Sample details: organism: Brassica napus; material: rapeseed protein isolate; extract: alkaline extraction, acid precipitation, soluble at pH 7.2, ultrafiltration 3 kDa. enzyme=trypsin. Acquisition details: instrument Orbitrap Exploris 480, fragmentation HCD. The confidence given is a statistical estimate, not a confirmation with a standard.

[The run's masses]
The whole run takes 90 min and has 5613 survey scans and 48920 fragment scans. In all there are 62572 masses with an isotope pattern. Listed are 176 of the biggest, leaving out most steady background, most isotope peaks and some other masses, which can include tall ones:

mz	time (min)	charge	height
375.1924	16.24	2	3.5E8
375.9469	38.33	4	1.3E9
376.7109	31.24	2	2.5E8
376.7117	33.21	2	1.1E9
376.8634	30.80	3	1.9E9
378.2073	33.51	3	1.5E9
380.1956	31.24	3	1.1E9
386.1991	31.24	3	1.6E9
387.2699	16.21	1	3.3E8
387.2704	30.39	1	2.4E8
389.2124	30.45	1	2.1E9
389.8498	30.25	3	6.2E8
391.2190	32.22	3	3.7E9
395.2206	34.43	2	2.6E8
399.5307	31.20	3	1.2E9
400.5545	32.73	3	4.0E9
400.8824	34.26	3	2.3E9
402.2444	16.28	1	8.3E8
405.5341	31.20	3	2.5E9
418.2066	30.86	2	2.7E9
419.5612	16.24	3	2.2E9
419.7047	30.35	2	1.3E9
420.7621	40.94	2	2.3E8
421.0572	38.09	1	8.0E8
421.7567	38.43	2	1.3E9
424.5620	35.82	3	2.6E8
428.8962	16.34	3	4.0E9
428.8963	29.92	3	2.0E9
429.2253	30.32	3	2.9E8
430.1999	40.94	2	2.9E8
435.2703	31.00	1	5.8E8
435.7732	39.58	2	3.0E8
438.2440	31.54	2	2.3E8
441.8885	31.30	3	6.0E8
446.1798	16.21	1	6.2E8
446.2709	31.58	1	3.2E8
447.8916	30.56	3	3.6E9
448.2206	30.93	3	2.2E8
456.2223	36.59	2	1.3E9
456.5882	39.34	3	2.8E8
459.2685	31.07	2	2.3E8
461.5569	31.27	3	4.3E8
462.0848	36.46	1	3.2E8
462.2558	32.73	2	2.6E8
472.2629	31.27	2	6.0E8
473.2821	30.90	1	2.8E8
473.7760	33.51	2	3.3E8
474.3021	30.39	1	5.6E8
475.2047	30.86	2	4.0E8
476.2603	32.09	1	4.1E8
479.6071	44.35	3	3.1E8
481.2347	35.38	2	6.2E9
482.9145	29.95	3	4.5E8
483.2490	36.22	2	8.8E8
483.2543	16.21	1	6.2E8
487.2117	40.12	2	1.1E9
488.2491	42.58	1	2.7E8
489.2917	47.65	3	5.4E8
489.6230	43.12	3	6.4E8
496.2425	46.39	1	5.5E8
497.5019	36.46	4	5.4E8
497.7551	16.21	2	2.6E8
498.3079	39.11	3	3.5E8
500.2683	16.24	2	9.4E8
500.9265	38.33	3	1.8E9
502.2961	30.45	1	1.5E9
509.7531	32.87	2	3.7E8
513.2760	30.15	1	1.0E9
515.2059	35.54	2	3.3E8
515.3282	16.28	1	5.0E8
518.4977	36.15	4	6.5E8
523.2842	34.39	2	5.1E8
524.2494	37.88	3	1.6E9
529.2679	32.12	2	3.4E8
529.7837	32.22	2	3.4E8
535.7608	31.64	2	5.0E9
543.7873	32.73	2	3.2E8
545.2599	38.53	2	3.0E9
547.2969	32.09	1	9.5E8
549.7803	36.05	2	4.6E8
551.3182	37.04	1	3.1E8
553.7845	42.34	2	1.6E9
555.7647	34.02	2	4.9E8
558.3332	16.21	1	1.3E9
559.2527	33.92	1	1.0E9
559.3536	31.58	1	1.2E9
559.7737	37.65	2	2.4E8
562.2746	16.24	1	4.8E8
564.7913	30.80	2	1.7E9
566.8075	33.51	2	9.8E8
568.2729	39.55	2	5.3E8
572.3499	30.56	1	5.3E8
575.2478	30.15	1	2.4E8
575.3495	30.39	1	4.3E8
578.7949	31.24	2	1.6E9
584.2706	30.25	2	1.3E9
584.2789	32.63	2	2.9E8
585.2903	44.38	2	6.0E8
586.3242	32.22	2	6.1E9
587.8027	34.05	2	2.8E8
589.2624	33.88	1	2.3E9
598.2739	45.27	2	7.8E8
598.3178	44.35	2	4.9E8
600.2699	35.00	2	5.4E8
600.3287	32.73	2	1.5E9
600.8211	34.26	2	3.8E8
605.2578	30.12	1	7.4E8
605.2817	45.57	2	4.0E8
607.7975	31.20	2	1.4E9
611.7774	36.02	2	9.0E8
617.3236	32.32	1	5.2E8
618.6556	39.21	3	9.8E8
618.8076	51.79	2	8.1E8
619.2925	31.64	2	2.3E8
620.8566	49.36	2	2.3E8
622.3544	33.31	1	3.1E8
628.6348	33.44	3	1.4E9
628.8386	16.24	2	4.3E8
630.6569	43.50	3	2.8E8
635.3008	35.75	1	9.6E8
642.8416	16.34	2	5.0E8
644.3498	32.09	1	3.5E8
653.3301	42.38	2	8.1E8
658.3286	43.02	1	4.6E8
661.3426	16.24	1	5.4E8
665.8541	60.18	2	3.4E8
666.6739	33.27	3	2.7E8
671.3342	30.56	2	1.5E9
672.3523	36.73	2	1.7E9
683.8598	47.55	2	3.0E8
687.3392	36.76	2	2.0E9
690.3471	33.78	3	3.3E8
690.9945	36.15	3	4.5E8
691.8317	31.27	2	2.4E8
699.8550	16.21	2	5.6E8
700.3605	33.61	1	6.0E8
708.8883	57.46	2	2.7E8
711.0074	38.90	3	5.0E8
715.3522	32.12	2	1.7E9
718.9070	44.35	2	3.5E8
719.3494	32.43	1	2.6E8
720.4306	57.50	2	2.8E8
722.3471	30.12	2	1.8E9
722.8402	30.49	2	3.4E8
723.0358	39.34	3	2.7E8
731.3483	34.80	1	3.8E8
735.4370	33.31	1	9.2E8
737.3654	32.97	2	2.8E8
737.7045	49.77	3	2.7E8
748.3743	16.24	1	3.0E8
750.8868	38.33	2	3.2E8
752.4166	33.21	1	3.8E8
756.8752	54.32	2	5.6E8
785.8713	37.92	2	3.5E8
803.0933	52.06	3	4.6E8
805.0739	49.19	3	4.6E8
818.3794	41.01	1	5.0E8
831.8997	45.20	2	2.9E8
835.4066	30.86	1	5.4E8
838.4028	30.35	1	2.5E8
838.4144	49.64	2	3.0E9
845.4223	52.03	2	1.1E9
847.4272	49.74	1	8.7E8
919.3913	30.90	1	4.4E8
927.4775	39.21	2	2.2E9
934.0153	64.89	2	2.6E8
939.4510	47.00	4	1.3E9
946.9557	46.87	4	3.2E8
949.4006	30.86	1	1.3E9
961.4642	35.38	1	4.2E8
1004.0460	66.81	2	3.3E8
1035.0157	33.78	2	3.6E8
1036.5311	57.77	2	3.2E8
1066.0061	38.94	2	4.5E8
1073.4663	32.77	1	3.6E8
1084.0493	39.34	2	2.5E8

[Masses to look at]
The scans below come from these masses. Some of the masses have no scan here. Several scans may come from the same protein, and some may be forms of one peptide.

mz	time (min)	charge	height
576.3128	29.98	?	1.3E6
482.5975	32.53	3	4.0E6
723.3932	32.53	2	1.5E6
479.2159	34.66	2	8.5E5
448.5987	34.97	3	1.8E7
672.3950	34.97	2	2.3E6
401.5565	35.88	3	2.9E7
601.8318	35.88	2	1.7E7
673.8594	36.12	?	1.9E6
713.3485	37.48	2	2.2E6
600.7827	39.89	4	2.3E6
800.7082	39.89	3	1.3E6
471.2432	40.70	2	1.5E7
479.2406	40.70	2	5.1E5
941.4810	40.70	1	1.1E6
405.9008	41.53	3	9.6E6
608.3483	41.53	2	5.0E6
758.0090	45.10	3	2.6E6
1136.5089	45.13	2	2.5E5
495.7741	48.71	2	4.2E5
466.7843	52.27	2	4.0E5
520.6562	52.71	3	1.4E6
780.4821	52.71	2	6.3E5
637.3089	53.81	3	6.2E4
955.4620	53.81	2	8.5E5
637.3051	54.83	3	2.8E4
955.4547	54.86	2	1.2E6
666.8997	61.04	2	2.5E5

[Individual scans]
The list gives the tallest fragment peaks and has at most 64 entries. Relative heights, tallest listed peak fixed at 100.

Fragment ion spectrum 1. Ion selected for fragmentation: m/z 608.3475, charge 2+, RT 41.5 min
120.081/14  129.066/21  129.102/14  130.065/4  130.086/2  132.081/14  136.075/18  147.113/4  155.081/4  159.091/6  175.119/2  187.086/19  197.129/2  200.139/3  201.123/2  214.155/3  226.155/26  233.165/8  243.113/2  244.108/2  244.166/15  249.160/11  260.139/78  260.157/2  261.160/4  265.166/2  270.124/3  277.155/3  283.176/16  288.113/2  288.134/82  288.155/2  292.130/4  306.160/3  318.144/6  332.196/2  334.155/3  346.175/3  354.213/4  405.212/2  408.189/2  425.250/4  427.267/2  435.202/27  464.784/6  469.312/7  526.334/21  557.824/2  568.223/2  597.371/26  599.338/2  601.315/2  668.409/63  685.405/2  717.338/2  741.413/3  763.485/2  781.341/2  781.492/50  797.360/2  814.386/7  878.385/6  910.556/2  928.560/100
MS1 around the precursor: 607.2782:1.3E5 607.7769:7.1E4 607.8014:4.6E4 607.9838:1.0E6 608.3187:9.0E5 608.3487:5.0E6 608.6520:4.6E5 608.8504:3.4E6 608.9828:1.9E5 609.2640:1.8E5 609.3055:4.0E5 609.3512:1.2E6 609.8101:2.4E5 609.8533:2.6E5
Assignments: y1 at 147.113, y2 at 244.166, y4 at 469.312, y5 at 526.334, y6 at 597.371, y7 at 668.409, y8 at 781.492, y9 at 928.560, y9++ at 464.784, y10++ at 557.824, b2 at 288.134, b3 at 435.202, y1-H2O at 129.102, y1-NH3 at 130.086, y2-H2O at 226.155, b2-H2O at 270.124, b5-H2O at 601.315, a2 at 260.139, p-H2O++ at 599.338, int. AG at 129.066, int. GP at 155.081, int. FI-CO at 233.165, int. FI at 261.160, int. GPK at 283.176, int. WF-CO at 306.160, int. FIA at 332.196, int. WF at 334.155, int. AGPK at 354.213, imm. F at 120.081, imm. W at 159.091
Peptide: TWFIAAGPKPK
Confidence: 0.99
Apparently also in the isolation window: IYQIAKNLPNVC[Carbamidomethyl]NM[Oxidation]K/3 at m/z 607.98, with b2 at 277.155, b3 at 405.212, y3 at 408.189, y4 at 568.223, y7 at 878.385

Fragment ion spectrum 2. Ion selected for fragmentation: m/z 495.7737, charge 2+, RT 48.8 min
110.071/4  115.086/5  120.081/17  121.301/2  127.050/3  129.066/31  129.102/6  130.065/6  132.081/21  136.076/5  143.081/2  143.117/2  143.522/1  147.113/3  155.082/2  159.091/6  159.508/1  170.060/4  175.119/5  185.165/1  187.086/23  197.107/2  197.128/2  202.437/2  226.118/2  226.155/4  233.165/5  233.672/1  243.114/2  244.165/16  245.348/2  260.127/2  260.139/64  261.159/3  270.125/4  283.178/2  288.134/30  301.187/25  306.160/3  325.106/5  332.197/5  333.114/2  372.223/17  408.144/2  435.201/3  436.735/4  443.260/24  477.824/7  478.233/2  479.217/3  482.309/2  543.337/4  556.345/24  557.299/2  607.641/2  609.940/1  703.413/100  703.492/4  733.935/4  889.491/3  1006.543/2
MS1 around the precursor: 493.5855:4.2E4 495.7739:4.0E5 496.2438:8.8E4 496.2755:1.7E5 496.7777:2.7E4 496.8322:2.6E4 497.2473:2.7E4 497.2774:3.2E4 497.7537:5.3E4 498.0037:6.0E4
Relative to scan 1, the neutral mass is about 225.15 Da lighter. Shared peaks include that scan's b2, b3, y1 and y2. Moved by the same mass: that scan's y5 to 301.187 (y3 here), y6 to 372.223 (y4 here), y7 to 443.260 (y5 here), y8 to 556.345 (y6 here), y9 to 703.413 (y7 here).
Assignments: y1 at 147.113, y2 at 244.165, y3 at 301.187, y4 at 372.223, y5 at 443.260, y6 at 556.345, y7 at 703.413, y8 at 889.491, b2 at 288.134, b3 at 435.201, y1-H2O at 129.102, y2-H2O at 226.155, y3-H2O at 283.178, y8-NH3++ at 436.735, b2-H2O at 270.125, a2 at 260.139, int. AA-CO at 115.086, int. AG at 129.066, int. AA at 143.081, int. GP at 155.082, int. AGP at 226.118, int. FI-CO at 233.165, int. FI at 261.159, int. FIA at 332.197, imm. F at 120.081, imm. W at 159.091
Peptide: TWFIAAGPK
Confidence: 0.99

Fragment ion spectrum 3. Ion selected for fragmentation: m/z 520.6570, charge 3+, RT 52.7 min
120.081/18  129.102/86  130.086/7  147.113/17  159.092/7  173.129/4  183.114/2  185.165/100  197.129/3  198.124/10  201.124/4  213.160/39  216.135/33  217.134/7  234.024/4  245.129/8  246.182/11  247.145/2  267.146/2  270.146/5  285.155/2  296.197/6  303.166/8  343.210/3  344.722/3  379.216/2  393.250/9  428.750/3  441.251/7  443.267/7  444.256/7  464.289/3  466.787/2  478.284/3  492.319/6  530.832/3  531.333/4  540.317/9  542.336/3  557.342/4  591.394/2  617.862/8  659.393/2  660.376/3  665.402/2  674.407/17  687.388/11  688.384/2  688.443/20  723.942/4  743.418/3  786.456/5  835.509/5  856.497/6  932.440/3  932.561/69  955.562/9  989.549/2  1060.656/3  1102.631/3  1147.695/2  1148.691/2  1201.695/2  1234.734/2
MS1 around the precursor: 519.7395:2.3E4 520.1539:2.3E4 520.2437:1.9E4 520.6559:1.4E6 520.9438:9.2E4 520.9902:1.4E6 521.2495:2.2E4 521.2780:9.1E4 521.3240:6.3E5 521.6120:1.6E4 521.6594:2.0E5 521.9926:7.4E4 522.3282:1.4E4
Assignments: y1 at 147.113, y2 at 246.182, y3 at 393.250, y3++ at 197.129, y4 at 492.319, y5++ at 296.197, y6 at 688.443, y6++ at 344.722, y7 at 835.509, y8 at 932.561, y8++ at 466.787, y9 at 1060.656, y9++ at 530.832, y10 at 1147.695, y11++ at 617.862, y12++ at 674.407, y13++ at 723.942, b2 at 213.160, y1-H2O at 129.102, y1-NH3 at 130.086, y12-H2O++ at 665.402, a2 at 185.165, int. LS-CO at 173.129, int. LS-H2O at 183.114, int. SK-H2O at 198.124, int. LS at 201.124, int. SK at 216.135, int. PF-CO at 217.134, int. PF at 245.129, int. VF at 247.145, int. SSK-H2O at 285.155, int. SSK at 303.166, int. PFPV at 441.251, int. FPVV at 443.267, int. PFPVV at 540.317, int. PVVFV at 542.336, int. PFPVVF at 687.388, imm. F at 120.081, y10 isotope at 1148.691
Peptide: LVLSSKPFPVVFVK
Confidence: 0.99

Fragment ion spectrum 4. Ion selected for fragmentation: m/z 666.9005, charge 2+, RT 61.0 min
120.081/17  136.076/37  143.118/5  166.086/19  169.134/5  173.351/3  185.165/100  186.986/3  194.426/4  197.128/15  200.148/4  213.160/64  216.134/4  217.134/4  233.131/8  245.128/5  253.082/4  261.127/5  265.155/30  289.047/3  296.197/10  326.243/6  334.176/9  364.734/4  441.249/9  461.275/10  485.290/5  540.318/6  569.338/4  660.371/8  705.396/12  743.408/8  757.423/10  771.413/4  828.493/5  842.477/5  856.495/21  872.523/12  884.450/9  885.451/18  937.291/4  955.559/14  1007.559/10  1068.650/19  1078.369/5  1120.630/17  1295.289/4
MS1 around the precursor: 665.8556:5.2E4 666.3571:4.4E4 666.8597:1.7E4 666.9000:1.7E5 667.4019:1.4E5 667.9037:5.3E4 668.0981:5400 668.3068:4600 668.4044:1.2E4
Relative to scan 3, this peptide measures about 227.16 Da lighter. Shared peaks include that scan's b2. Moved by the same mass: scan 3's y3 to 166.086 (y1 here), y4 to 265.155 (y2 here), y6 to 461.275 (y4 here), y8 to 705.396 (y6 here).
Assignments: y1 at 166.086, y2 at 265.155, y4 at 461.275, y6 at 705.396, y9 at 1007.559, y10 at 1120.630, b2 at 213.160, b3 at 326.243, b8 at 872.523, b9++ at 485.290, b10 at 1068.650, a2 at 185.165, int. PV-CO at 169.134, int. PV at 197.128, int. SK at 216.134, int. PF-CO at 217.134, int. PF at 245.128, int. PVV at 296.197, int. PFPV at 441.249, int. PFPVV at 540.318, imm. F at 120.081
Peptide: LVLSSKPFPVVF
Confidence: 0.99

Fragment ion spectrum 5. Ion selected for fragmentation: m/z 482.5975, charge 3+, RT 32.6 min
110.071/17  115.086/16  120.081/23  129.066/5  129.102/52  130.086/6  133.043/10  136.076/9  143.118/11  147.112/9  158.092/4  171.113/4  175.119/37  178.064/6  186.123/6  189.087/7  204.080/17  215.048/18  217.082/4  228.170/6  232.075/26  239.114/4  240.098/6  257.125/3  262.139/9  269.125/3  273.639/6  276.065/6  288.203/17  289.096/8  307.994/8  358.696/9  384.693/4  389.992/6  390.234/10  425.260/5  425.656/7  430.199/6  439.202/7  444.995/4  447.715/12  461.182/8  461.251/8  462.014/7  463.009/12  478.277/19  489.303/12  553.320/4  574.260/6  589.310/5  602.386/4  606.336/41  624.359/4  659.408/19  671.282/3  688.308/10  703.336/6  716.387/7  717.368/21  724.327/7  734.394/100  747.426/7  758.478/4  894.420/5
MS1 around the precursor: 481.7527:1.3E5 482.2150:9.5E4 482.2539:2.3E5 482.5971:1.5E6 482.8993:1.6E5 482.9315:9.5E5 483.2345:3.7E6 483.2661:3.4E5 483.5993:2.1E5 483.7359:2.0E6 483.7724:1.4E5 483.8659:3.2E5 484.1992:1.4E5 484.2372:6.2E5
Assignments: y1 at 147.112, y2 at 262.139, y3 at 390.234, y4 at 489.303, y5 at 602.386, y6 at 659.408, y7 at 758.478, b2 at 186.123, b4 at 461.182, b5 at 574.260, b6 at 688.308, y1-H2O at 129.102, y1-NH3 at 130.086, b6-NH3 at 671.282, imm. C(cam) at 133.043
Peptide: GKDC[Carbamidomethyl]INVGIVKDK
Confidence: 0.90

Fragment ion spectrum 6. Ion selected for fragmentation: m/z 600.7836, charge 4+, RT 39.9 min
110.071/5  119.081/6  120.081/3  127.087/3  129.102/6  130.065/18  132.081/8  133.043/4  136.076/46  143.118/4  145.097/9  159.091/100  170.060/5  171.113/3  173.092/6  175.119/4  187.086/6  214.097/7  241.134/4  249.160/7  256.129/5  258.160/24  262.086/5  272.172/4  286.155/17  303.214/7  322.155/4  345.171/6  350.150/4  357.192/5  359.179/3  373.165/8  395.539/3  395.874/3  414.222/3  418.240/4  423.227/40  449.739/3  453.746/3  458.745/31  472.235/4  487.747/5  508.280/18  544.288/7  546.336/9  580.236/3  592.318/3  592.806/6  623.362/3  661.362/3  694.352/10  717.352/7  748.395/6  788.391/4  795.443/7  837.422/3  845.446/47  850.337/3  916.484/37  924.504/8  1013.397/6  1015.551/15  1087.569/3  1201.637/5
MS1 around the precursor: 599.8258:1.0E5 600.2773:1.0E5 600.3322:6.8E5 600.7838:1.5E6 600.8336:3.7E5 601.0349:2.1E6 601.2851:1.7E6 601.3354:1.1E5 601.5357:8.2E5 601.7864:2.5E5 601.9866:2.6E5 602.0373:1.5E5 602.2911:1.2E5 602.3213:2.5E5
Assignments: y2 at 303.214, y3 at 418.240, y4 at 546.336, y5 at 661.362, y6 at 748.395, y7 at 845.446, y7++ at 423.227, y8 at 916.484, y8++ at 458.745, y9 at 1015.551, y9++ at 508.280, y10 at 1201.637, y11++ at 694.352, b2 at 173.092, b8 at 850.337, b9 at 1013.397, y1-H2O at 129.102, y7-H2O++ at 414.222, y8-H2O++ at 449.739, y10-H2O++ at 592.318, y10-NH3++ at 592.806, b3-H2O at 256.129, a2 at 145.097, int. VA-CO at 143.118, int. VA at 171.113, int. WV-CO at 258.160, int. TC[Carbamidomethyl] at 262.086, int. WV at 286.155, int. YW-CO at 322.155, int. WW-CO at 345.171, int. YW at 350.150, int. WVA at 357.192, int. WW at 373.165, int. WWV at 472.235, imm. C(cam) at 133.043, imm. Y at 136.076, imm. W at 159.091
Peptide: ATTC[Carbamidomethyl]SQSNYWWVAPSDKDRK
Confidence: 0.99

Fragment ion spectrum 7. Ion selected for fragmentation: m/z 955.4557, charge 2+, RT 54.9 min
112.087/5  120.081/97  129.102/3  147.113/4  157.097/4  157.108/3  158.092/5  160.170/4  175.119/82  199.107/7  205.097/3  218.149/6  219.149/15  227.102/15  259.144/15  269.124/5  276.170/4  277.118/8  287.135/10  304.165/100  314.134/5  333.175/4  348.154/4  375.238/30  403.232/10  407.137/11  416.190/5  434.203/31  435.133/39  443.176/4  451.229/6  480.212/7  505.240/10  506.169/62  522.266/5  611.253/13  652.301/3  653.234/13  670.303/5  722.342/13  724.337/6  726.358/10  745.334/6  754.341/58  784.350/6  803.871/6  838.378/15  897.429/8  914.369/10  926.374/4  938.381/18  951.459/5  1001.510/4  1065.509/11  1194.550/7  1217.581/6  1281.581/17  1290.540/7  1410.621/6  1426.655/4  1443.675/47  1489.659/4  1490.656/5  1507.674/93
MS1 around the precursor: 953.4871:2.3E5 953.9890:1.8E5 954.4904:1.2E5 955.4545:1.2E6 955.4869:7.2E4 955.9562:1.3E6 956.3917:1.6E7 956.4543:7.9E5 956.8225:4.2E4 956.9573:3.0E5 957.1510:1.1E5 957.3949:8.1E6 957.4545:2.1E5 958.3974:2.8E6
Assignments: y1 at 147.113, y2 at 218.149, y3 at 333.175, y4 at 480.212, y5 at 611.253, y6 at 724.337, y7 at 838.378, y8 at 951.459, y9 at 1065.509, y10 at 1194.550, y11 at 1281.581, y12 at 1410.621, y13 at 1507.674, y13++ at 754.341, y14++ at 803.871, b2 at 157.097, b3 at 304.165, b4 at 403.232, y9-CH4SO at 1001.510, y11-CH4SO at 1217.581, y13-CH4SO at 1443.675, y13-H2O at 1489.659, y13-NH3 at 1490.656, y13-CH4SO++ at 722.342, y13-H2O++ at 745.334, a2 at 129.102, a3 at 276.170, a4 at 375.238, int. PE-CO at 199.107, int. GF at 205.097, int. PE at 227.102, int. PES at 314.134, int. PESE at 443.176, int. PESENL at 670.303, imm. F at 120.081
Peptide: VGFVPESENLNIMM[Oxidation]DAK
Confidence: 0.98

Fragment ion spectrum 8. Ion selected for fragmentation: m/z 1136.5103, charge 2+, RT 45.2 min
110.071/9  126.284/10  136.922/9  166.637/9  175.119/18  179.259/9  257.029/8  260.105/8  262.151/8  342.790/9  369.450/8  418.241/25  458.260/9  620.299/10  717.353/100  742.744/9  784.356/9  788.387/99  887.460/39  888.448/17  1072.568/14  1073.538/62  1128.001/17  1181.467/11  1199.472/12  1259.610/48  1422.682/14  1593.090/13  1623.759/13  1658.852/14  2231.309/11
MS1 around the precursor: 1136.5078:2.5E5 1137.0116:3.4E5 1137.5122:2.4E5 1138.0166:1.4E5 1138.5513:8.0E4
Against scan 6, this peptide measures about 128.10 Da lighter. Shifted by that mass: that scan's y2 to 175.119 (y1 here), y4 to 418.241 (y3 here), y6 to 620.299 (y5 here), y7 to 717.353 (y6 here), y8 to 788.387 (y7 here).
Assignments: y1 at 175.119, y3 at 418.241, y5 at 620.299, y6 at 717.353, y7 at 788.387, y8 at 887.460, y9 at 1073.538, y10 at 1259.610, y11 at 1422.682, y13 at 1623.759, b10 at 1199.472, b10-H2O at 1181.467, p-NH3++ at 1128.001
Peptide: ATTC[Carbamidomethyl]SQSNYWWVAPSDKDR
Confidence: 0.99

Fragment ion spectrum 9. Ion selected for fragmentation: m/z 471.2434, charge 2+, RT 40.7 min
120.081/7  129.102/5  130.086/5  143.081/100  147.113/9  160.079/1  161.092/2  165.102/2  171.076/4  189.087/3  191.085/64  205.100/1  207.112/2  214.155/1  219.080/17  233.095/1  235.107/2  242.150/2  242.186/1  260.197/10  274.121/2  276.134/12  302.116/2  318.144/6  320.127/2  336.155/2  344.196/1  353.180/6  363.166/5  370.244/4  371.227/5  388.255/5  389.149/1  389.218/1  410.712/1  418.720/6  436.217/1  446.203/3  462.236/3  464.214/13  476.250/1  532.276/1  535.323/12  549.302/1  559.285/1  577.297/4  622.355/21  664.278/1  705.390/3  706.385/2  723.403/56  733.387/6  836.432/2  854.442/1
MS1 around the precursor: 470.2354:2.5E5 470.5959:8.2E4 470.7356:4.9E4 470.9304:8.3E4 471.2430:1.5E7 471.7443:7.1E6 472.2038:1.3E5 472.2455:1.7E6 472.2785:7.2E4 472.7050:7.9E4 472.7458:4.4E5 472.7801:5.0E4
Assignments: y1 at 147.113, y2 at 260.197, y3 at 388.255, y4 at 535.323, y5 at 622.355, y6 at 723.403, y7 at 854.442, b2 at 219.080, b3 at 320.127, y1-H2O at 129.102, y1-NH3 at 130.086, y2-H2O at 242.186, y3-H2O at 370.244, y3-NH3 at 371.227, y6-H2O at 705.390, y7-H2O at 836.432, y7-H2O++ at 418.720, b3-H2O at 302.116, b4-H2O at 389.149, b6-H2O at 664.278, a2 at 191.085, p-H2O++ at 462.236, int. TS-CO at 161.092, int. TS-H2O at 171.076, int. TS at 189.087, int. MT-CO at 205.100, int. SF-CO at 207.112, int. QI-CO at 214.155, int. MT at 233.095, int. SF at 235.107, int. QI at 242.150, int. FQ at 276.134, int. TSF-H2O at 318.144, int. TSF at 336.155, int. SFQ at 363.166, int. FQI at 389.218, int. TSFQ at 464.214, int. SFQI at 476.250, imm. F at 120.081
Peptide: SMTSFQIK
Confidence: 0.99

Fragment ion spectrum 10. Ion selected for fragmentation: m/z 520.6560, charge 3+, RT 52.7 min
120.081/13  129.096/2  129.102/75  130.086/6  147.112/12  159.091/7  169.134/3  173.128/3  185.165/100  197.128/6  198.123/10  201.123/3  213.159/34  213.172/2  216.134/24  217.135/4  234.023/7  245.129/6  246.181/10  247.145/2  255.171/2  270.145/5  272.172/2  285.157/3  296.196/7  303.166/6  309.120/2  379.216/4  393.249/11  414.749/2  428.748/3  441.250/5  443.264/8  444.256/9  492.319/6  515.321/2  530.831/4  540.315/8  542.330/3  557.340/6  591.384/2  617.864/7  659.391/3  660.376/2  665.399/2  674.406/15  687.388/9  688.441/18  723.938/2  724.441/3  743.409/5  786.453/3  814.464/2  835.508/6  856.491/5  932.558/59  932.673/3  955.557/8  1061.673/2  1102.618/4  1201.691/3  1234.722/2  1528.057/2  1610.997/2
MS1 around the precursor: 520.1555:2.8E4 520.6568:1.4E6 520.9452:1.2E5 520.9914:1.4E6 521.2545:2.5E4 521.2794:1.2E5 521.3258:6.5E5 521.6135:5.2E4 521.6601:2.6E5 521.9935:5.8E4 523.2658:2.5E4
Same precursor as scan 3 and at about the same time. The peaks in common include scan 3's y5++, y6, y7, y8, y9++, y11++, y12++ and y13++.
Assignments: y1 at 147.112, y2 at 246.181, y3 at 393.249, y3++ at 197.128, y4 at 492.319, y5 at 591.384, y5++ at 296.196, y6 at 688.441, y7 at 835.508, y8 at 932.558, y9++ at 530.831, y11 at 1234.722, y11++ at 617.864, y12++ at 674.406, y13++ at 723.938, b2 at 213.159, y1-H2O at 129.102, y1-NH3 at 130.086, y12-H2O++ at 665.399, a2 at 185.165, int. LS-CO at 173.128, int. SK-H2O at 198.123, int. LS at 201.123, int. SK at 216.134, int. PF-CO at 217.135, int. PF at 245.129, int. VF at 247.145, int. SSK-H2O at 285.157, int. SSK at 303.166, int. PFPV at 441.250, int. FPVV at 443.264, int. PFPVV at 540.315, int. PVVFV at 542.330, int. PFPVVF at 687.388, imm. F at 120.081, y13++ isotope at 724.441
Peptide: LVLSSKPFPVVFVK
Confidence: 0.99

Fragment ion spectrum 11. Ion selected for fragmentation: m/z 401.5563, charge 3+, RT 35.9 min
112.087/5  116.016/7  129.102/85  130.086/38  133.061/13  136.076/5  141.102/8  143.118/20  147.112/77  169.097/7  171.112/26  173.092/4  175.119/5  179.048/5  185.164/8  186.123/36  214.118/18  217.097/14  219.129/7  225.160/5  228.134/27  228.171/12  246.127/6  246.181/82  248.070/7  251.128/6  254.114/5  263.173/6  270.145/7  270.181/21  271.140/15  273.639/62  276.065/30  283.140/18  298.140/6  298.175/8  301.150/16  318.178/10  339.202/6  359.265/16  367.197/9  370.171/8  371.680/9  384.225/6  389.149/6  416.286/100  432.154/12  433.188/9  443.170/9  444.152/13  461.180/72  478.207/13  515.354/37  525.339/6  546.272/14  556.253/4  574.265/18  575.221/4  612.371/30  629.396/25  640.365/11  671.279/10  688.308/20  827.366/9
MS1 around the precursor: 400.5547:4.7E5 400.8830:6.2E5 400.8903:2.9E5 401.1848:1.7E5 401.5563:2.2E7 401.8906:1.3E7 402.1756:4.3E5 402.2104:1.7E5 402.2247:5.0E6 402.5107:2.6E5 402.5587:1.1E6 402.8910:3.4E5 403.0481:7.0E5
Relative to scan 5, this peptide measures about 243.12 Da lighter. The peaks in common include that scan's b2, b4, b5, b6 and y1. Moved by the same mass: scan 5's y4 to 246.181 (y2 here), y5 to 359.265 (y3 here), y6 to 416.286 (y4 here), y7 to 515.354 (y5 here).
Assignments: y1 at 147.112, y2 at 246.181, y3 at 359.265, y4 at 416.286, y5 at 515.354, y6 at 629.396, b2 at 186.123, b3 at 301.150, b4 at 461.180, b5 at 574.265, b6 at 688.308, y1-H2O at 129.102, y1-NH3 at 130.086, y2-H2O at 228.171, y6-NH3 at 612.371, b2-NH3 at 169.097, b3-H2O at 283.140, b4-H2O at 443.170, b4-NH3 at 444.152, b5-H2O at 556.253, b6-NH3 at 671.279, b8-NH3 at 827.366, a4 at 433.188, a5 at 546.272, int. GI-CO at 143.118, int. GI at 171.112, int. NV at 214.118, int. IN at 228.134, int. DC[Carbamidomethyl]-CO at 248.070, int. VGI at 270.181, int. NVG at 271.140, int. DC[Carbamidomethyl] at 276.065, int. INVG at 384.225, int. DC[Carbamidomethyl]I at 389.149
Peptide: GKDC[Carbamidomethyl]INVGIVK
Confidence: 0.99

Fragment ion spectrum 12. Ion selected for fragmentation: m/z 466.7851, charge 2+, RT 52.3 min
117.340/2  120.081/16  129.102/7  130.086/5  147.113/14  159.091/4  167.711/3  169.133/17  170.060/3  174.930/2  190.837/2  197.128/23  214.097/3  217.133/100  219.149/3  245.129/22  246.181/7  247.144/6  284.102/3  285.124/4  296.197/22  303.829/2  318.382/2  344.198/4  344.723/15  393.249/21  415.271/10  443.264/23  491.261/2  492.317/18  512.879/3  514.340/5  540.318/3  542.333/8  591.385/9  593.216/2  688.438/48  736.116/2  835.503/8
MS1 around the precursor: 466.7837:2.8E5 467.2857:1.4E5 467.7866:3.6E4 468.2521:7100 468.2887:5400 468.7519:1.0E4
Relative to scan 10, the neutral mass is about 627.39 Da lighter. Shared peaks include scan 10's y1, y2, y3, y4, y5, y5++, y6 and y7.
Assignments: y1 at 147.113, y2 at 246.181, y3 at 393.249, y4 at 492.317, y5 at 591.385, y5++ at 296.197, y6 at 688.438, y6++ at 344.723, y7 at 835.503, b2 at 245.129, b5 at 540.318, y1-H2O at 129.102, y1-NH3 at 130.086, a2 at 217.133, int. PV-CO at 169.133, int. PV at 197.128, int. VF-CO at 219.149, int. VF at 247.144, int. FPV at 344.198, int. FPVV at 443.264, int. PVVFV at 542.333, imm. F at 120.081
Peptide: PFPVVFVK
Confidence: 0.99

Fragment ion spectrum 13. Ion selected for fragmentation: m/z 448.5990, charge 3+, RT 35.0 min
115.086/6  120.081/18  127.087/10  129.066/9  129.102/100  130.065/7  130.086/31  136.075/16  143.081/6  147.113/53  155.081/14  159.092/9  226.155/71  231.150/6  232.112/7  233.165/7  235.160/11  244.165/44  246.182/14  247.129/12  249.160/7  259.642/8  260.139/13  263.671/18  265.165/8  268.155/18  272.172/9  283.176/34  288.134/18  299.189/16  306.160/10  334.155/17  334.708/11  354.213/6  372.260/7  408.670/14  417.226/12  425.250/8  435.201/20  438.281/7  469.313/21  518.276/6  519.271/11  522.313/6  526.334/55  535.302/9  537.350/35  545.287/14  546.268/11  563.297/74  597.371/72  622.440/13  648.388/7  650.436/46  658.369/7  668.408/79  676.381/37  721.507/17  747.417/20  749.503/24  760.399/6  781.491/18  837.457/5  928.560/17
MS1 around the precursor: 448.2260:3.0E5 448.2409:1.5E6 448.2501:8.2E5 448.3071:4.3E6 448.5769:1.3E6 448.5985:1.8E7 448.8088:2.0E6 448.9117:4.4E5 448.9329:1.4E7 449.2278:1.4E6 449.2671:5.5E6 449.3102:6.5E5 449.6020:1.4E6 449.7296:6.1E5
Against scan 1, this peptide measures about 128.09 Da heavier. The peaks in common include scan 1's y1, y2, y4, y5, y6, y7, y8 and y9. Shifted by that mass: that scan's b3 to 563.297 (b4 here).
Assignments: y1 at 147.113, y2 at 244.165, y3 at 372.260, y4 at 469.313, y4++ at 235.160, y5 at 526.334, y5++ at 263.671, y6 at 597.371, y6++ at 299.189, y7 at 668.408, y7++ at 334.708, y8 at 781.491, y9 at 928.560, b4 at 563.297, b5 at 676.381, b6 at 747.417, y1-H2O at 129.102, y1-NH3 at 130.086, y2-H2O at 226.155, b4-H2O at 545.287, b4-NH3 at 546.268, b5-H2O at 658.369, a4 at 535.302, a5 at 648.388, int. AA-CO at 115.086, int. GP-CO at 127.087, int. AG at 129.066, int. AA at 143.081, int. GP at 155.081, int. TW-CO at 260.139, int. GPK at 283.176, int. TW at 288.134, int. WF-CO at 306.160, int. WF at 334.155, int. AGPK at 354.213, int. TWF at 435.201, int. WFIA at 518.276, imm. F at 120.081, imm. W at 159.092
Peptide: KTWFIAAGPKPK
Confidence: 0.99

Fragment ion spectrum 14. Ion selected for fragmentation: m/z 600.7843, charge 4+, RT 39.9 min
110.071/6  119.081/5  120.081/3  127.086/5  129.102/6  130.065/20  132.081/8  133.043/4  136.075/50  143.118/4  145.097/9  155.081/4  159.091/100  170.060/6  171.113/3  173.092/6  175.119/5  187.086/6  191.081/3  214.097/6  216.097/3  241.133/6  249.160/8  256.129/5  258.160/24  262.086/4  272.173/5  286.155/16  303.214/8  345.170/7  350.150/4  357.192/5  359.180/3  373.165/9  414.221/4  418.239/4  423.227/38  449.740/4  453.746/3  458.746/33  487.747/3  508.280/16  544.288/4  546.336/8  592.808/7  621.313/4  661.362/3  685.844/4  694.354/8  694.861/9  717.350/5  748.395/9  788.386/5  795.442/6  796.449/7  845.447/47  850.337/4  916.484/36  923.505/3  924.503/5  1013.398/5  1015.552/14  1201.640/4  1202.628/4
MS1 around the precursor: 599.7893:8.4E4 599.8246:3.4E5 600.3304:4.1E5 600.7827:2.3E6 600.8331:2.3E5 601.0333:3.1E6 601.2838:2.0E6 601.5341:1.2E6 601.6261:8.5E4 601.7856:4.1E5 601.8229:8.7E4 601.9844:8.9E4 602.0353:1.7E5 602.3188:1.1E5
Same precursor as scan 6 and at about the same time. Recurring here: that scan's y7, y7++, y8, y8++, y9, y9++, y10 and y11++.
Assignments: y2 at 303.214, y3 at 418.239, y4 at 546.336, y5 at 661.362, y6 at 748.395, y7 at 845.447, y7++ at 423.227, y8 at 916.484, y8++ at 458.746, y9 at 1015.552, y9++ at 508.280, y10 at 1201.640, y11++ at 694.354, b2 at 173.092, b8 at 850.337, b9 at 1013.398, y1-H2O at 129.102, y7-H2O++ at 414.221, y8-H2O++ at 449.740, y10-NH3++ at 592.808, y11-NH3++ at 685.844, b2-H2O at 155.081, b3-H2O at 256.129, a2 at 145.097, int. VA-CO at 143.118, int. VA at 171.113, int. SQ at 216.097, int. WV-CO at 258.160, int. TC[Carbamidomethyl] at 262.086, int. WV at 286.155, int. WW-CO at 345.170, int. YW at 350.150, int. WVA at 357.192, int. WW at 373.165, imm. C(cam) at 133.043, imm. Y at 136.075, imm. W at 159.091, y11++ isotope at 694.861
Peptide: ATTC[Carbamidomethyl]SQSNYWWVAPSDKDRK
Confidence: 0.99

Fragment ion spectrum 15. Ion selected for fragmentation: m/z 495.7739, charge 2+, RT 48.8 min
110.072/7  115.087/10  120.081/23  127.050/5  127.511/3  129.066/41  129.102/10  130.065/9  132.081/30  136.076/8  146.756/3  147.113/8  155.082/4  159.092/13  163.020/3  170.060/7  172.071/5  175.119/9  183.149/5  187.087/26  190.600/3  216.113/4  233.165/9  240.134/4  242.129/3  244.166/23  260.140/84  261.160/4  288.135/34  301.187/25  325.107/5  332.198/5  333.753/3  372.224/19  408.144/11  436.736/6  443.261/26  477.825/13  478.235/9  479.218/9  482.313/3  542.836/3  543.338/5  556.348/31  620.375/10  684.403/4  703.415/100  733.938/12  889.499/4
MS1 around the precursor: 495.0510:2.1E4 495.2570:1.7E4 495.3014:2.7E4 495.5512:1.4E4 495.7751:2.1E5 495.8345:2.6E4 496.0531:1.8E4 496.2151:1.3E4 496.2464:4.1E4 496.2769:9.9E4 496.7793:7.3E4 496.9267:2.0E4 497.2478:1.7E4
The same precursor as scan 2 and at about the same time. Recurring here: scan 2's y1, y2, y3, y4, y5, y6, y7 and y8.
Assignments: y1 at 147.113, y2 at 244.166, y3 at 301.187, y4 at 372.224, y5 at 443.261, y6 at 556.348, y7 at 703.415, y8 at 889.499, b2 at 288.135, y1-H2O at 129.102, y8-NH3++ at 436.736, a2 at 260.140, int. AG at 129.066, int. GP at 155.082, int. FI-CO at 233.165, int. FI at 261.160, int. FIA at 332.198, imm. F at 120.081, imm. W at 159.092
Peptide: TWFIAAGPK
Confidence: 0.99

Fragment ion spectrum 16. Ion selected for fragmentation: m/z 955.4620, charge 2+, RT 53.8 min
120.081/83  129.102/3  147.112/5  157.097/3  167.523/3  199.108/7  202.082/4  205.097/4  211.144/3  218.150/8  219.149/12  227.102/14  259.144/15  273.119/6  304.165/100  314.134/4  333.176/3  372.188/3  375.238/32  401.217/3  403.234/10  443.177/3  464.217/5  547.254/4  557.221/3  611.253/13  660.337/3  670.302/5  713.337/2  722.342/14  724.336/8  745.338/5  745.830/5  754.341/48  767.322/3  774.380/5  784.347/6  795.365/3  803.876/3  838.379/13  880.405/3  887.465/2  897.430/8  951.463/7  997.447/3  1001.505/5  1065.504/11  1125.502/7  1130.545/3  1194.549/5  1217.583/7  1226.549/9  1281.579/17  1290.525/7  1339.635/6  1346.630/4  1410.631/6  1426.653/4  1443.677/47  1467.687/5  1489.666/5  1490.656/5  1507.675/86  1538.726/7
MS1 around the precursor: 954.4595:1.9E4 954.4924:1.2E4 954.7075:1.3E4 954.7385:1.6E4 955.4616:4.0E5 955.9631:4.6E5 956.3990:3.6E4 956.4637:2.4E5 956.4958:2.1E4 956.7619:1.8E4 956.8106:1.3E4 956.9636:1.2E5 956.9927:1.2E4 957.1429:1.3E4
Same precursor as scan 7. A modification may sit on another residue here, which would move the fragments between the two sites. Recurring here: scan 7's y8, y9, y10, y11, y12, y13, y13++ and y14++.
Assignments: y1 at 147.112, y2 at 218.150, y3 at 333.176, y4 at 464.217, y5 at 611.253, y6 at 724.336, y7 at 838.379, y8 at 951.463, y9 at 1065.504, y10 at 1194.549, y11 at 1281.579, y12 at 1410.631, y13 at 1507.675, y13++ at 754.341, y14++ at 803.876, b2 at 157.097, b3 at 304.165, b4 at 403.234, y5-CH4SO at 547.254, y6-CH4SO at 660.337, y7-CH4SO at 774.380, y8-CH4SO at 887.465, y9-CH4SO at 1001.505, y10-CH4SO at 1130.545, y11-CH4SO at 1217.583, y12-CH4SO at 1346.630, y13-CH4SO at 1443.677, y13-H2O at 1489.666, y13-NH3 at 1490.656, y13-CH4SO++ at 722.342, y13-H2O++ at 745.338, y13-NH3++ at 745.830, y14-NH3++ at 795.365, a2 at 129.102, a4 at 375.238, int. PE-CO at 199.108, int. GF at 205.097, int. PE at 227.102, int. PES at 314.134, int. GFVP at 401.217, int. PESE at 443.177, int. PESEN at 557.221, int. PESENL at 670.302, imm. F at 120.081
Peptide: VGFVPESENLNIM[Oxidation]MDAK
Confidence: 0.85

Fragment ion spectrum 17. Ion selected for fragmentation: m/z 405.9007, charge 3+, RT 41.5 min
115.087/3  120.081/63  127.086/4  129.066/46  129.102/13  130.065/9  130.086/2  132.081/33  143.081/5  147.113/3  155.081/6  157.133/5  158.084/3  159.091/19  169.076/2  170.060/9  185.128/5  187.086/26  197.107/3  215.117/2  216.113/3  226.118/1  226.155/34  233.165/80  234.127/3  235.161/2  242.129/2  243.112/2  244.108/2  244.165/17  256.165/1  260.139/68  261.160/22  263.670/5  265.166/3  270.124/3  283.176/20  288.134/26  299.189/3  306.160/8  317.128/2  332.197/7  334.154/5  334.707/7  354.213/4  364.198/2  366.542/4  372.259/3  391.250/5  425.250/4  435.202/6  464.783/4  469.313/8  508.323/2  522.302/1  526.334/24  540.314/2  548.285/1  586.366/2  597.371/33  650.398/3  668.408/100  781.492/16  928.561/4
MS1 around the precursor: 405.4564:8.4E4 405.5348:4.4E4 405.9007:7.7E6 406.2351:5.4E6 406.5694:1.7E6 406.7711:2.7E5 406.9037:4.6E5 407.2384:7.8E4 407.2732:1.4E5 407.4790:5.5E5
The same neutral mass as scan 1, at another charge and at about the same time. Shared peaks include that scan's y2, y4, y5, y6, y7, y8, y9 and y9++.
Assignments: y1 at 147.113, y2 at 244.165, y3 at 372.259, y4 at 469.313, y4++ at 235.161, y5 at 526.334, y5++ at 263.670, y6 at 597.371, y6++ at 299.189, y7 at 668.408, y7++ at 334.707, y8 at 781.492, y8++ at 391.250, y9 at 928.561, y9++ at 464.783, b2 at 288.134, b3 at 435.202, b4 at 548.285, y1-H2O at 129.102, y1-NH3 at 130.086, y2-H2O at 226.155, b2-H2O at 270.124, a2 at 260.139, int. AA-CO at 115.087, int. GP-CO at 127.086, int. AG at 129.066, int. AA at 143.081, int. GP at 155.081, int. IA-CO at 157.133, int. IA at 185.128, int. AGP at 226.118, int. FI-CO at 233.165, int. IAA at 256.165, int. FI at 261.160, int. GPK at 283.176, int. WF-CO at 306.160, int. FIA at 332.197, int. WF at 334.154, int. AGPK at 354.213, imm. F at 120.081, imm. W at 159.091
Peptide: TWFIAAGPKPK
Confidence: 0.99

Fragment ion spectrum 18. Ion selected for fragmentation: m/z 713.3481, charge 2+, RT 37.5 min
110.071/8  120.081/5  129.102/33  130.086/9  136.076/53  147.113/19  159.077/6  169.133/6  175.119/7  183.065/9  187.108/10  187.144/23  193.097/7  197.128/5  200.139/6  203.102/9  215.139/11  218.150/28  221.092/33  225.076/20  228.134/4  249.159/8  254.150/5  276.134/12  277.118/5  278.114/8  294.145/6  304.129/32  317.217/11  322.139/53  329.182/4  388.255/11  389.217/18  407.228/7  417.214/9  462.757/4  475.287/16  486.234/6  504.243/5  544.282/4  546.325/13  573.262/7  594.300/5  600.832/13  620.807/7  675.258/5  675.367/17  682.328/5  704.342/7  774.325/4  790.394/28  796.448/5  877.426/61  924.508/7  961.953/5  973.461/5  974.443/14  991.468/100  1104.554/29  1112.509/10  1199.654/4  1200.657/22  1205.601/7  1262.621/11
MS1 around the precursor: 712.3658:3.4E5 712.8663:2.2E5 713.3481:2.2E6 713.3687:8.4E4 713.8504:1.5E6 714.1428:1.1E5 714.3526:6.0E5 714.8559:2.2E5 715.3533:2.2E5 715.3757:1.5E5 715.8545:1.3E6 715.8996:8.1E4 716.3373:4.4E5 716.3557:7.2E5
Assignments: y1 at 147.113, y2 at 218.150, y3 at 317.217, y4 at 388.255, y5 at 475.287, y6 at 546.325, y7 at 675.367, y8 at 790.394, y9 at 877.426, y10 at 991.468, y11 at 1104.554, y12 at 1205.601, y13 at 1262.621, b2 at 221.092, b3 at 322.139, y1-H2O at 129.102, y1-NH3 at 130.086, y2-H2O at 200.139, y7-H2O++ at 329.182, y10-H2O at 973.461, y10-NH3 at 974.443, y12-H2O++ at 594.300, b3-H2O at 304.129, b4-H2O at 417.214, a2 at 193.097, a3 at 294.145, p-H2O++ at 704.342, int. GT at 159.077, int. TL-CO at 187.144, int. TL-H2O at 197.128, int. TL at 215.139, int. LN at 228.134, imm. Y at 136.076
Peptide: YGTLNSDEASAVAK
Confidence: 0.99

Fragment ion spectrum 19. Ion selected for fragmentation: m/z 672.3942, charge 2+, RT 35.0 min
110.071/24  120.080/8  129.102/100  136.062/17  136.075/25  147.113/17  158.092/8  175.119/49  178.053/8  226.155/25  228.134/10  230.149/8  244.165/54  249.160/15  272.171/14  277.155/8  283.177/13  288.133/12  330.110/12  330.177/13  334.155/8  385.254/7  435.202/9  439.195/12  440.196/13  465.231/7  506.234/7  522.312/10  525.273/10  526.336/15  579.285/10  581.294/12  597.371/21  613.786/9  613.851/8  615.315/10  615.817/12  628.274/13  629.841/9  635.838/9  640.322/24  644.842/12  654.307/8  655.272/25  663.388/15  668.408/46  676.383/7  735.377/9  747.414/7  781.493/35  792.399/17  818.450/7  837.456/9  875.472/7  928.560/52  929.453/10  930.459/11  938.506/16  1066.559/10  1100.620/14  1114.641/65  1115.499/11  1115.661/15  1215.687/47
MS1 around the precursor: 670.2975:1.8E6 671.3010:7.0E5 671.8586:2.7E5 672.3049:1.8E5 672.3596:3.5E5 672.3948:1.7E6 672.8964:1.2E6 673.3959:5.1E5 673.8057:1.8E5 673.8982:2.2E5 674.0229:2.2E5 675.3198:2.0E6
The same neutral mass as scan 13, in a different charge state and at about the same time. Shared peaks include that scan's b6, y1, y2, y5, y6, y7, y8 and y9.
Assignments: y1 at 147.113, y2 at 244.165, y5 at 526.336, y6 at 597.371, y7 at 668.408, y8 at 781.493, y9 at 928.560, y10 at 1114.641, y11 at 1215.687, b2 at 230.149, b5 at 676.383, b6 at 747.414, b7 at 818.450, b8 at 875.472, b10 at 1100.620, y1-H2O at 129.102, y2-H2O at 226.155, p-H2O++ at 663.388, int. GPK at 283.177, int. TWF at 435.202, imm. F at 120.080
Peptide: KTWFIAAGPKPK
Confidence: 0.99

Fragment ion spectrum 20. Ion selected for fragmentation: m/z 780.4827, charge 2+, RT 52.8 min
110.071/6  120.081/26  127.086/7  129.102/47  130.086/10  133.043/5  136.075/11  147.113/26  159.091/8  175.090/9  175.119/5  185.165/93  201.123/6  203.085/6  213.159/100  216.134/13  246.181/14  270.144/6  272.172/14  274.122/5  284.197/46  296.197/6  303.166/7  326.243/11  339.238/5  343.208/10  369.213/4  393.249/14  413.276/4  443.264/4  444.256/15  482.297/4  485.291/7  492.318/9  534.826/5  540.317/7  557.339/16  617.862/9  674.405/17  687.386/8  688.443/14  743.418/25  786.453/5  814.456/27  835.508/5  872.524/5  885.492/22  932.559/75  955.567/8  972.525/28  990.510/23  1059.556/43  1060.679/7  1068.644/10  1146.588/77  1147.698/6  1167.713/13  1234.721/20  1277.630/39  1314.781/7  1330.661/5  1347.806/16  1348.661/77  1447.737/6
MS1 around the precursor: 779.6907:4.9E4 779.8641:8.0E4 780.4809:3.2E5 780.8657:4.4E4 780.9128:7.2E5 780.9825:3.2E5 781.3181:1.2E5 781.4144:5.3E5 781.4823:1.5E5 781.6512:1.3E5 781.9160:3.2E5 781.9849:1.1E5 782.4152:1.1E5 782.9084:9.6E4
The same neutral mass as scan 3, at another charge and at about the same time. The peaks in common include scan 3's y2, y3, y4, y6, y7, y8, y11++ and y12++.
Assignments: y1 at 147.113, y2 at 246.181, y3 at 393.249, y4 at 492.318, y6 at 688.443, y7 at 835.508, y8 at 932.559, y11 at 1234.721, y11++ at 617.862, y12 at 1347.806, y12++ at 674.405, b2 at 213.159, b3 at 326.243, b4 at 413.276, b8 at 872.524, b9++ at 485.291, b10 at 1068.644, b10++ at 534.826, b11 at 1167.713, b12 at 1314.781, y1-H2O at 129.102, y1-NH3 at 130.086, b5-H2O at 482.297, a2 at 185.165, int. LS at 201.123, int. SK at 216.134, int. PVV at 296.197, int. SSK at 303.166, int. FPVV at 443.264, int. PFPVV at 540.317, int. PFPVVF at 687.386, imm. F at 120.081
Peptide: LVLSSKPFPVVFVK
Confidence: 0.99
Apparently also in the isolation window: IVAMSSSAAWLTAPR/2 at m/z 780.91, with y1 at 175.119, y2 at 272.172, b3 at 284.197, y3 at 343.208, y4 at 444.256, y5 at 557.339, y6 at 743.418, y7 at 814.456, y8 at 885.492, y9 at 972.525, y10 at 1059.556, y11 at 1146.588, y12 at 1277.630, y13 at 1348.661, y14 at 1447.737

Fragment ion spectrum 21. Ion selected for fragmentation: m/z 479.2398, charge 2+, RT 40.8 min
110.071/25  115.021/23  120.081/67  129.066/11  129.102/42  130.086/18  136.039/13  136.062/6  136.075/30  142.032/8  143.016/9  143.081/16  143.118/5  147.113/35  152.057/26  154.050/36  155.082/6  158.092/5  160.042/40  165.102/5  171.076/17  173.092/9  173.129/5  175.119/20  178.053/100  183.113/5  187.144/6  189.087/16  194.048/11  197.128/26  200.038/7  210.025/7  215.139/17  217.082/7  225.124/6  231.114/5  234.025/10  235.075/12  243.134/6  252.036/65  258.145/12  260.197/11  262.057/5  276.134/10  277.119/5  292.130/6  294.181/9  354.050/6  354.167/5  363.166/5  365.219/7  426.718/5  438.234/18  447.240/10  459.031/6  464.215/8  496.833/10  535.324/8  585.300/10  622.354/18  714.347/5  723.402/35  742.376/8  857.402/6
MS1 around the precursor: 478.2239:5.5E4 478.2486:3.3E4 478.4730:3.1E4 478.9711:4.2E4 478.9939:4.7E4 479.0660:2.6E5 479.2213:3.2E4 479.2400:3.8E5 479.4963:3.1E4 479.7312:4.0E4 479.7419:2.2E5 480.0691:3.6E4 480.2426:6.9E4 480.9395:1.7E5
Against scan 9, this peptide measures about 15.99 Da heavier. Recurring here: that scan's y1, y2, y4, y5 and y6. Shifted by that mass: scan 9's b2 to 235.075.
Assignments: y1 at 147.113, y2 at 260.197, y4 at 535.324, y5 at 622.354, y6 at 723.402, b2 at 235.075, y1-H2O at 129.102, y1-NH3 at 130.086, y7-H2O++ at 426.718, b2-CH4SO at 171.076, p-CH4SO++ at 447.240, int. SFQ at 363.166, int. TSFQ at 464.215, imm. F at 120.081
Peptide: SM[Oxidation]TSFQIK
Confidence: 0.99

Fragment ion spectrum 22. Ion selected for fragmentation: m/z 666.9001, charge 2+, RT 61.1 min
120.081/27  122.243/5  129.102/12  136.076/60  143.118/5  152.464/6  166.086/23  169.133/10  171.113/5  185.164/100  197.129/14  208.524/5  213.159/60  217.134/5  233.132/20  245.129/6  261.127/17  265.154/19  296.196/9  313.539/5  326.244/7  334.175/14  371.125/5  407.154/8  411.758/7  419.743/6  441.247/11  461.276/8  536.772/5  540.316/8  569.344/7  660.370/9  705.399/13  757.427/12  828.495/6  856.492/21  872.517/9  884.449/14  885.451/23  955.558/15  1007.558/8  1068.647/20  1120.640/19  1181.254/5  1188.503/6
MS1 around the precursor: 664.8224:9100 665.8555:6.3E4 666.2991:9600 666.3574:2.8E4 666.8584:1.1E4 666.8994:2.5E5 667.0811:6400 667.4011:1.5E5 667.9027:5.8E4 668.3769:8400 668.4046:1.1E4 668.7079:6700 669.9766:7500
Same precursor as scan 4 and at about the same time. The peaks in common include scan 4's b8, b10, y1, y2, y4, y6, y9 and y10.
Assignments: y1 at 166.086, y2 at 265.154, y4 at 461.276, y6 at 705.399, y9 at 1007.558, y10 at 1120.640, b2 at 213.159, b3 at 326.244, b8 at 872.517, b10 at 1068.647, a2 at 185.164, int. PV-CO at 169.133, int. PV at 197.129, int. PF-CO at 217.134, int. PF at 245.129, int. PVV at 296.196, int. PFPV at 441.247, int. PFPVV at 540.316, imm. F at 120.081
Peptide: LVLSSKPFPVVF
Confidence: 0.99

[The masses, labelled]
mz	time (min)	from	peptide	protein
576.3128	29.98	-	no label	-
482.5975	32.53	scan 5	GKDC[Carbamidomethyl]INVGIVKDK	hypothetical protein (A0A816NWJ7)
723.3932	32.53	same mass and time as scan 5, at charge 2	GKDC[Carbamidomethyl]INVGIVKDK	hypothetical protein (A0A816NWJ7)
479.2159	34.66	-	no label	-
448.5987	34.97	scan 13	KTWFIAAGPKPK	hypothetical protein (A0A816NWJ7)
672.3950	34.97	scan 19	KTWFIAAGPKPK	hypothetical protein (A0A816NWJ7)
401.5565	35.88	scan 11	GKDC[Carbamidomethyl]INVGIVK	hypothetical protein (A0A816NWJ7)
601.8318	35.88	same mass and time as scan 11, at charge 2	GKDC[Carbamidomethyl]INVGIVK	hypothetical protein (A0A816NWJ7)
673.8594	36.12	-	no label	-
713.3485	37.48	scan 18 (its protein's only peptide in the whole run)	YGTLNSDEASAVAK	BnaC08g04700D protein (A0A078I9J7) (rests on one peptide)
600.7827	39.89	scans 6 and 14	ATTC[Carbamidomethyl]SQSNYWWVAPSDKDRK	hypothetical protein (A0A816NWJ7)
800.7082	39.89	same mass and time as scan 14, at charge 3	ATTC[Carbamidomethyl]SQSNYWWVAPSDKDRK	hypothetical protein (A0A816NWJ7)
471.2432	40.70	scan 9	SMTSFQIK	hypothetical protein (A0A816NWJ7)
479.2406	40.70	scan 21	SM[Oxidation]TSFQIK	hypothetical protein (A0A816NWJ7)
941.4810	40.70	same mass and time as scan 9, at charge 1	SMTSFQIK	hypothetical protein (A0A816NWJ7)
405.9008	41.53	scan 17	TWFIAAGPKPK	hypothetical protein (A0A816NWJ7)
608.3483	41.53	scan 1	TWFIAAGPKPK	hypothetical protein (A0A816NWJ7)
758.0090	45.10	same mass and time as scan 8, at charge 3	ATTC[Carbamidomethyl]SQSNYWWVAPSDKDR	hypothetical protein (A0A816NWJ7)
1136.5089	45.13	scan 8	ATTC[Carbamidomethyl]SQSNYWWVAPSDKDR	hypothetical protein (A0A816NWJ7)
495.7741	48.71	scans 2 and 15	TWFIAAGPK	hypothetical protein (A0A816NWJ7)
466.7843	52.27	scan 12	PFPVVFVK	hypothetical protein (A0A816NWJ7)
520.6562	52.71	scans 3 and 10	LVLSSKPFPVVFVK	hypothetical protein (A0A816NWJ7)
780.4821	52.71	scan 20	LVLSSKPFPVVFVK	hypothetical protein (A0A816NWJ7)
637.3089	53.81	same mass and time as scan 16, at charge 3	VGFVPESENLNIM[Oxidation]MDAK	hypothetical protein (A0A816NWJ7)
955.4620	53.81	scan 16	VGFVPESENLNIM[Oxidation]MDAK	hypothetical protein (A0A816NWJ7)
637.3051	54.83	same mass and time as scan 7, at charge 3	VGFVPESENLNIMM[Oxidation]DAK	hypothetical protein (A0A816NWJ7)
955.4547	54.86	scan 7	VGFVPESENLNIMM[Oxidation]DAK	hypothetical protein (A0A816NWJ7)
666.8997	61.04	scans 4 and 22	LVLSSKPFPVVF	hypothetical protein (A0A816NWJ7)

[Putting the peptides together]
- Scans 1, 2, 3, 4, 5, 6, 7, 8, 9, 10, 11, 12, 13, 14, 15, 16, 17, 19, 20, 21 and 22: 12 peptides of hypothetical protein (DARMORV10_A09P17870.1, A0A816NWJ7). These scans cover residues 87-134, 144-151, 168-180 and 186-199 of its 201 residues.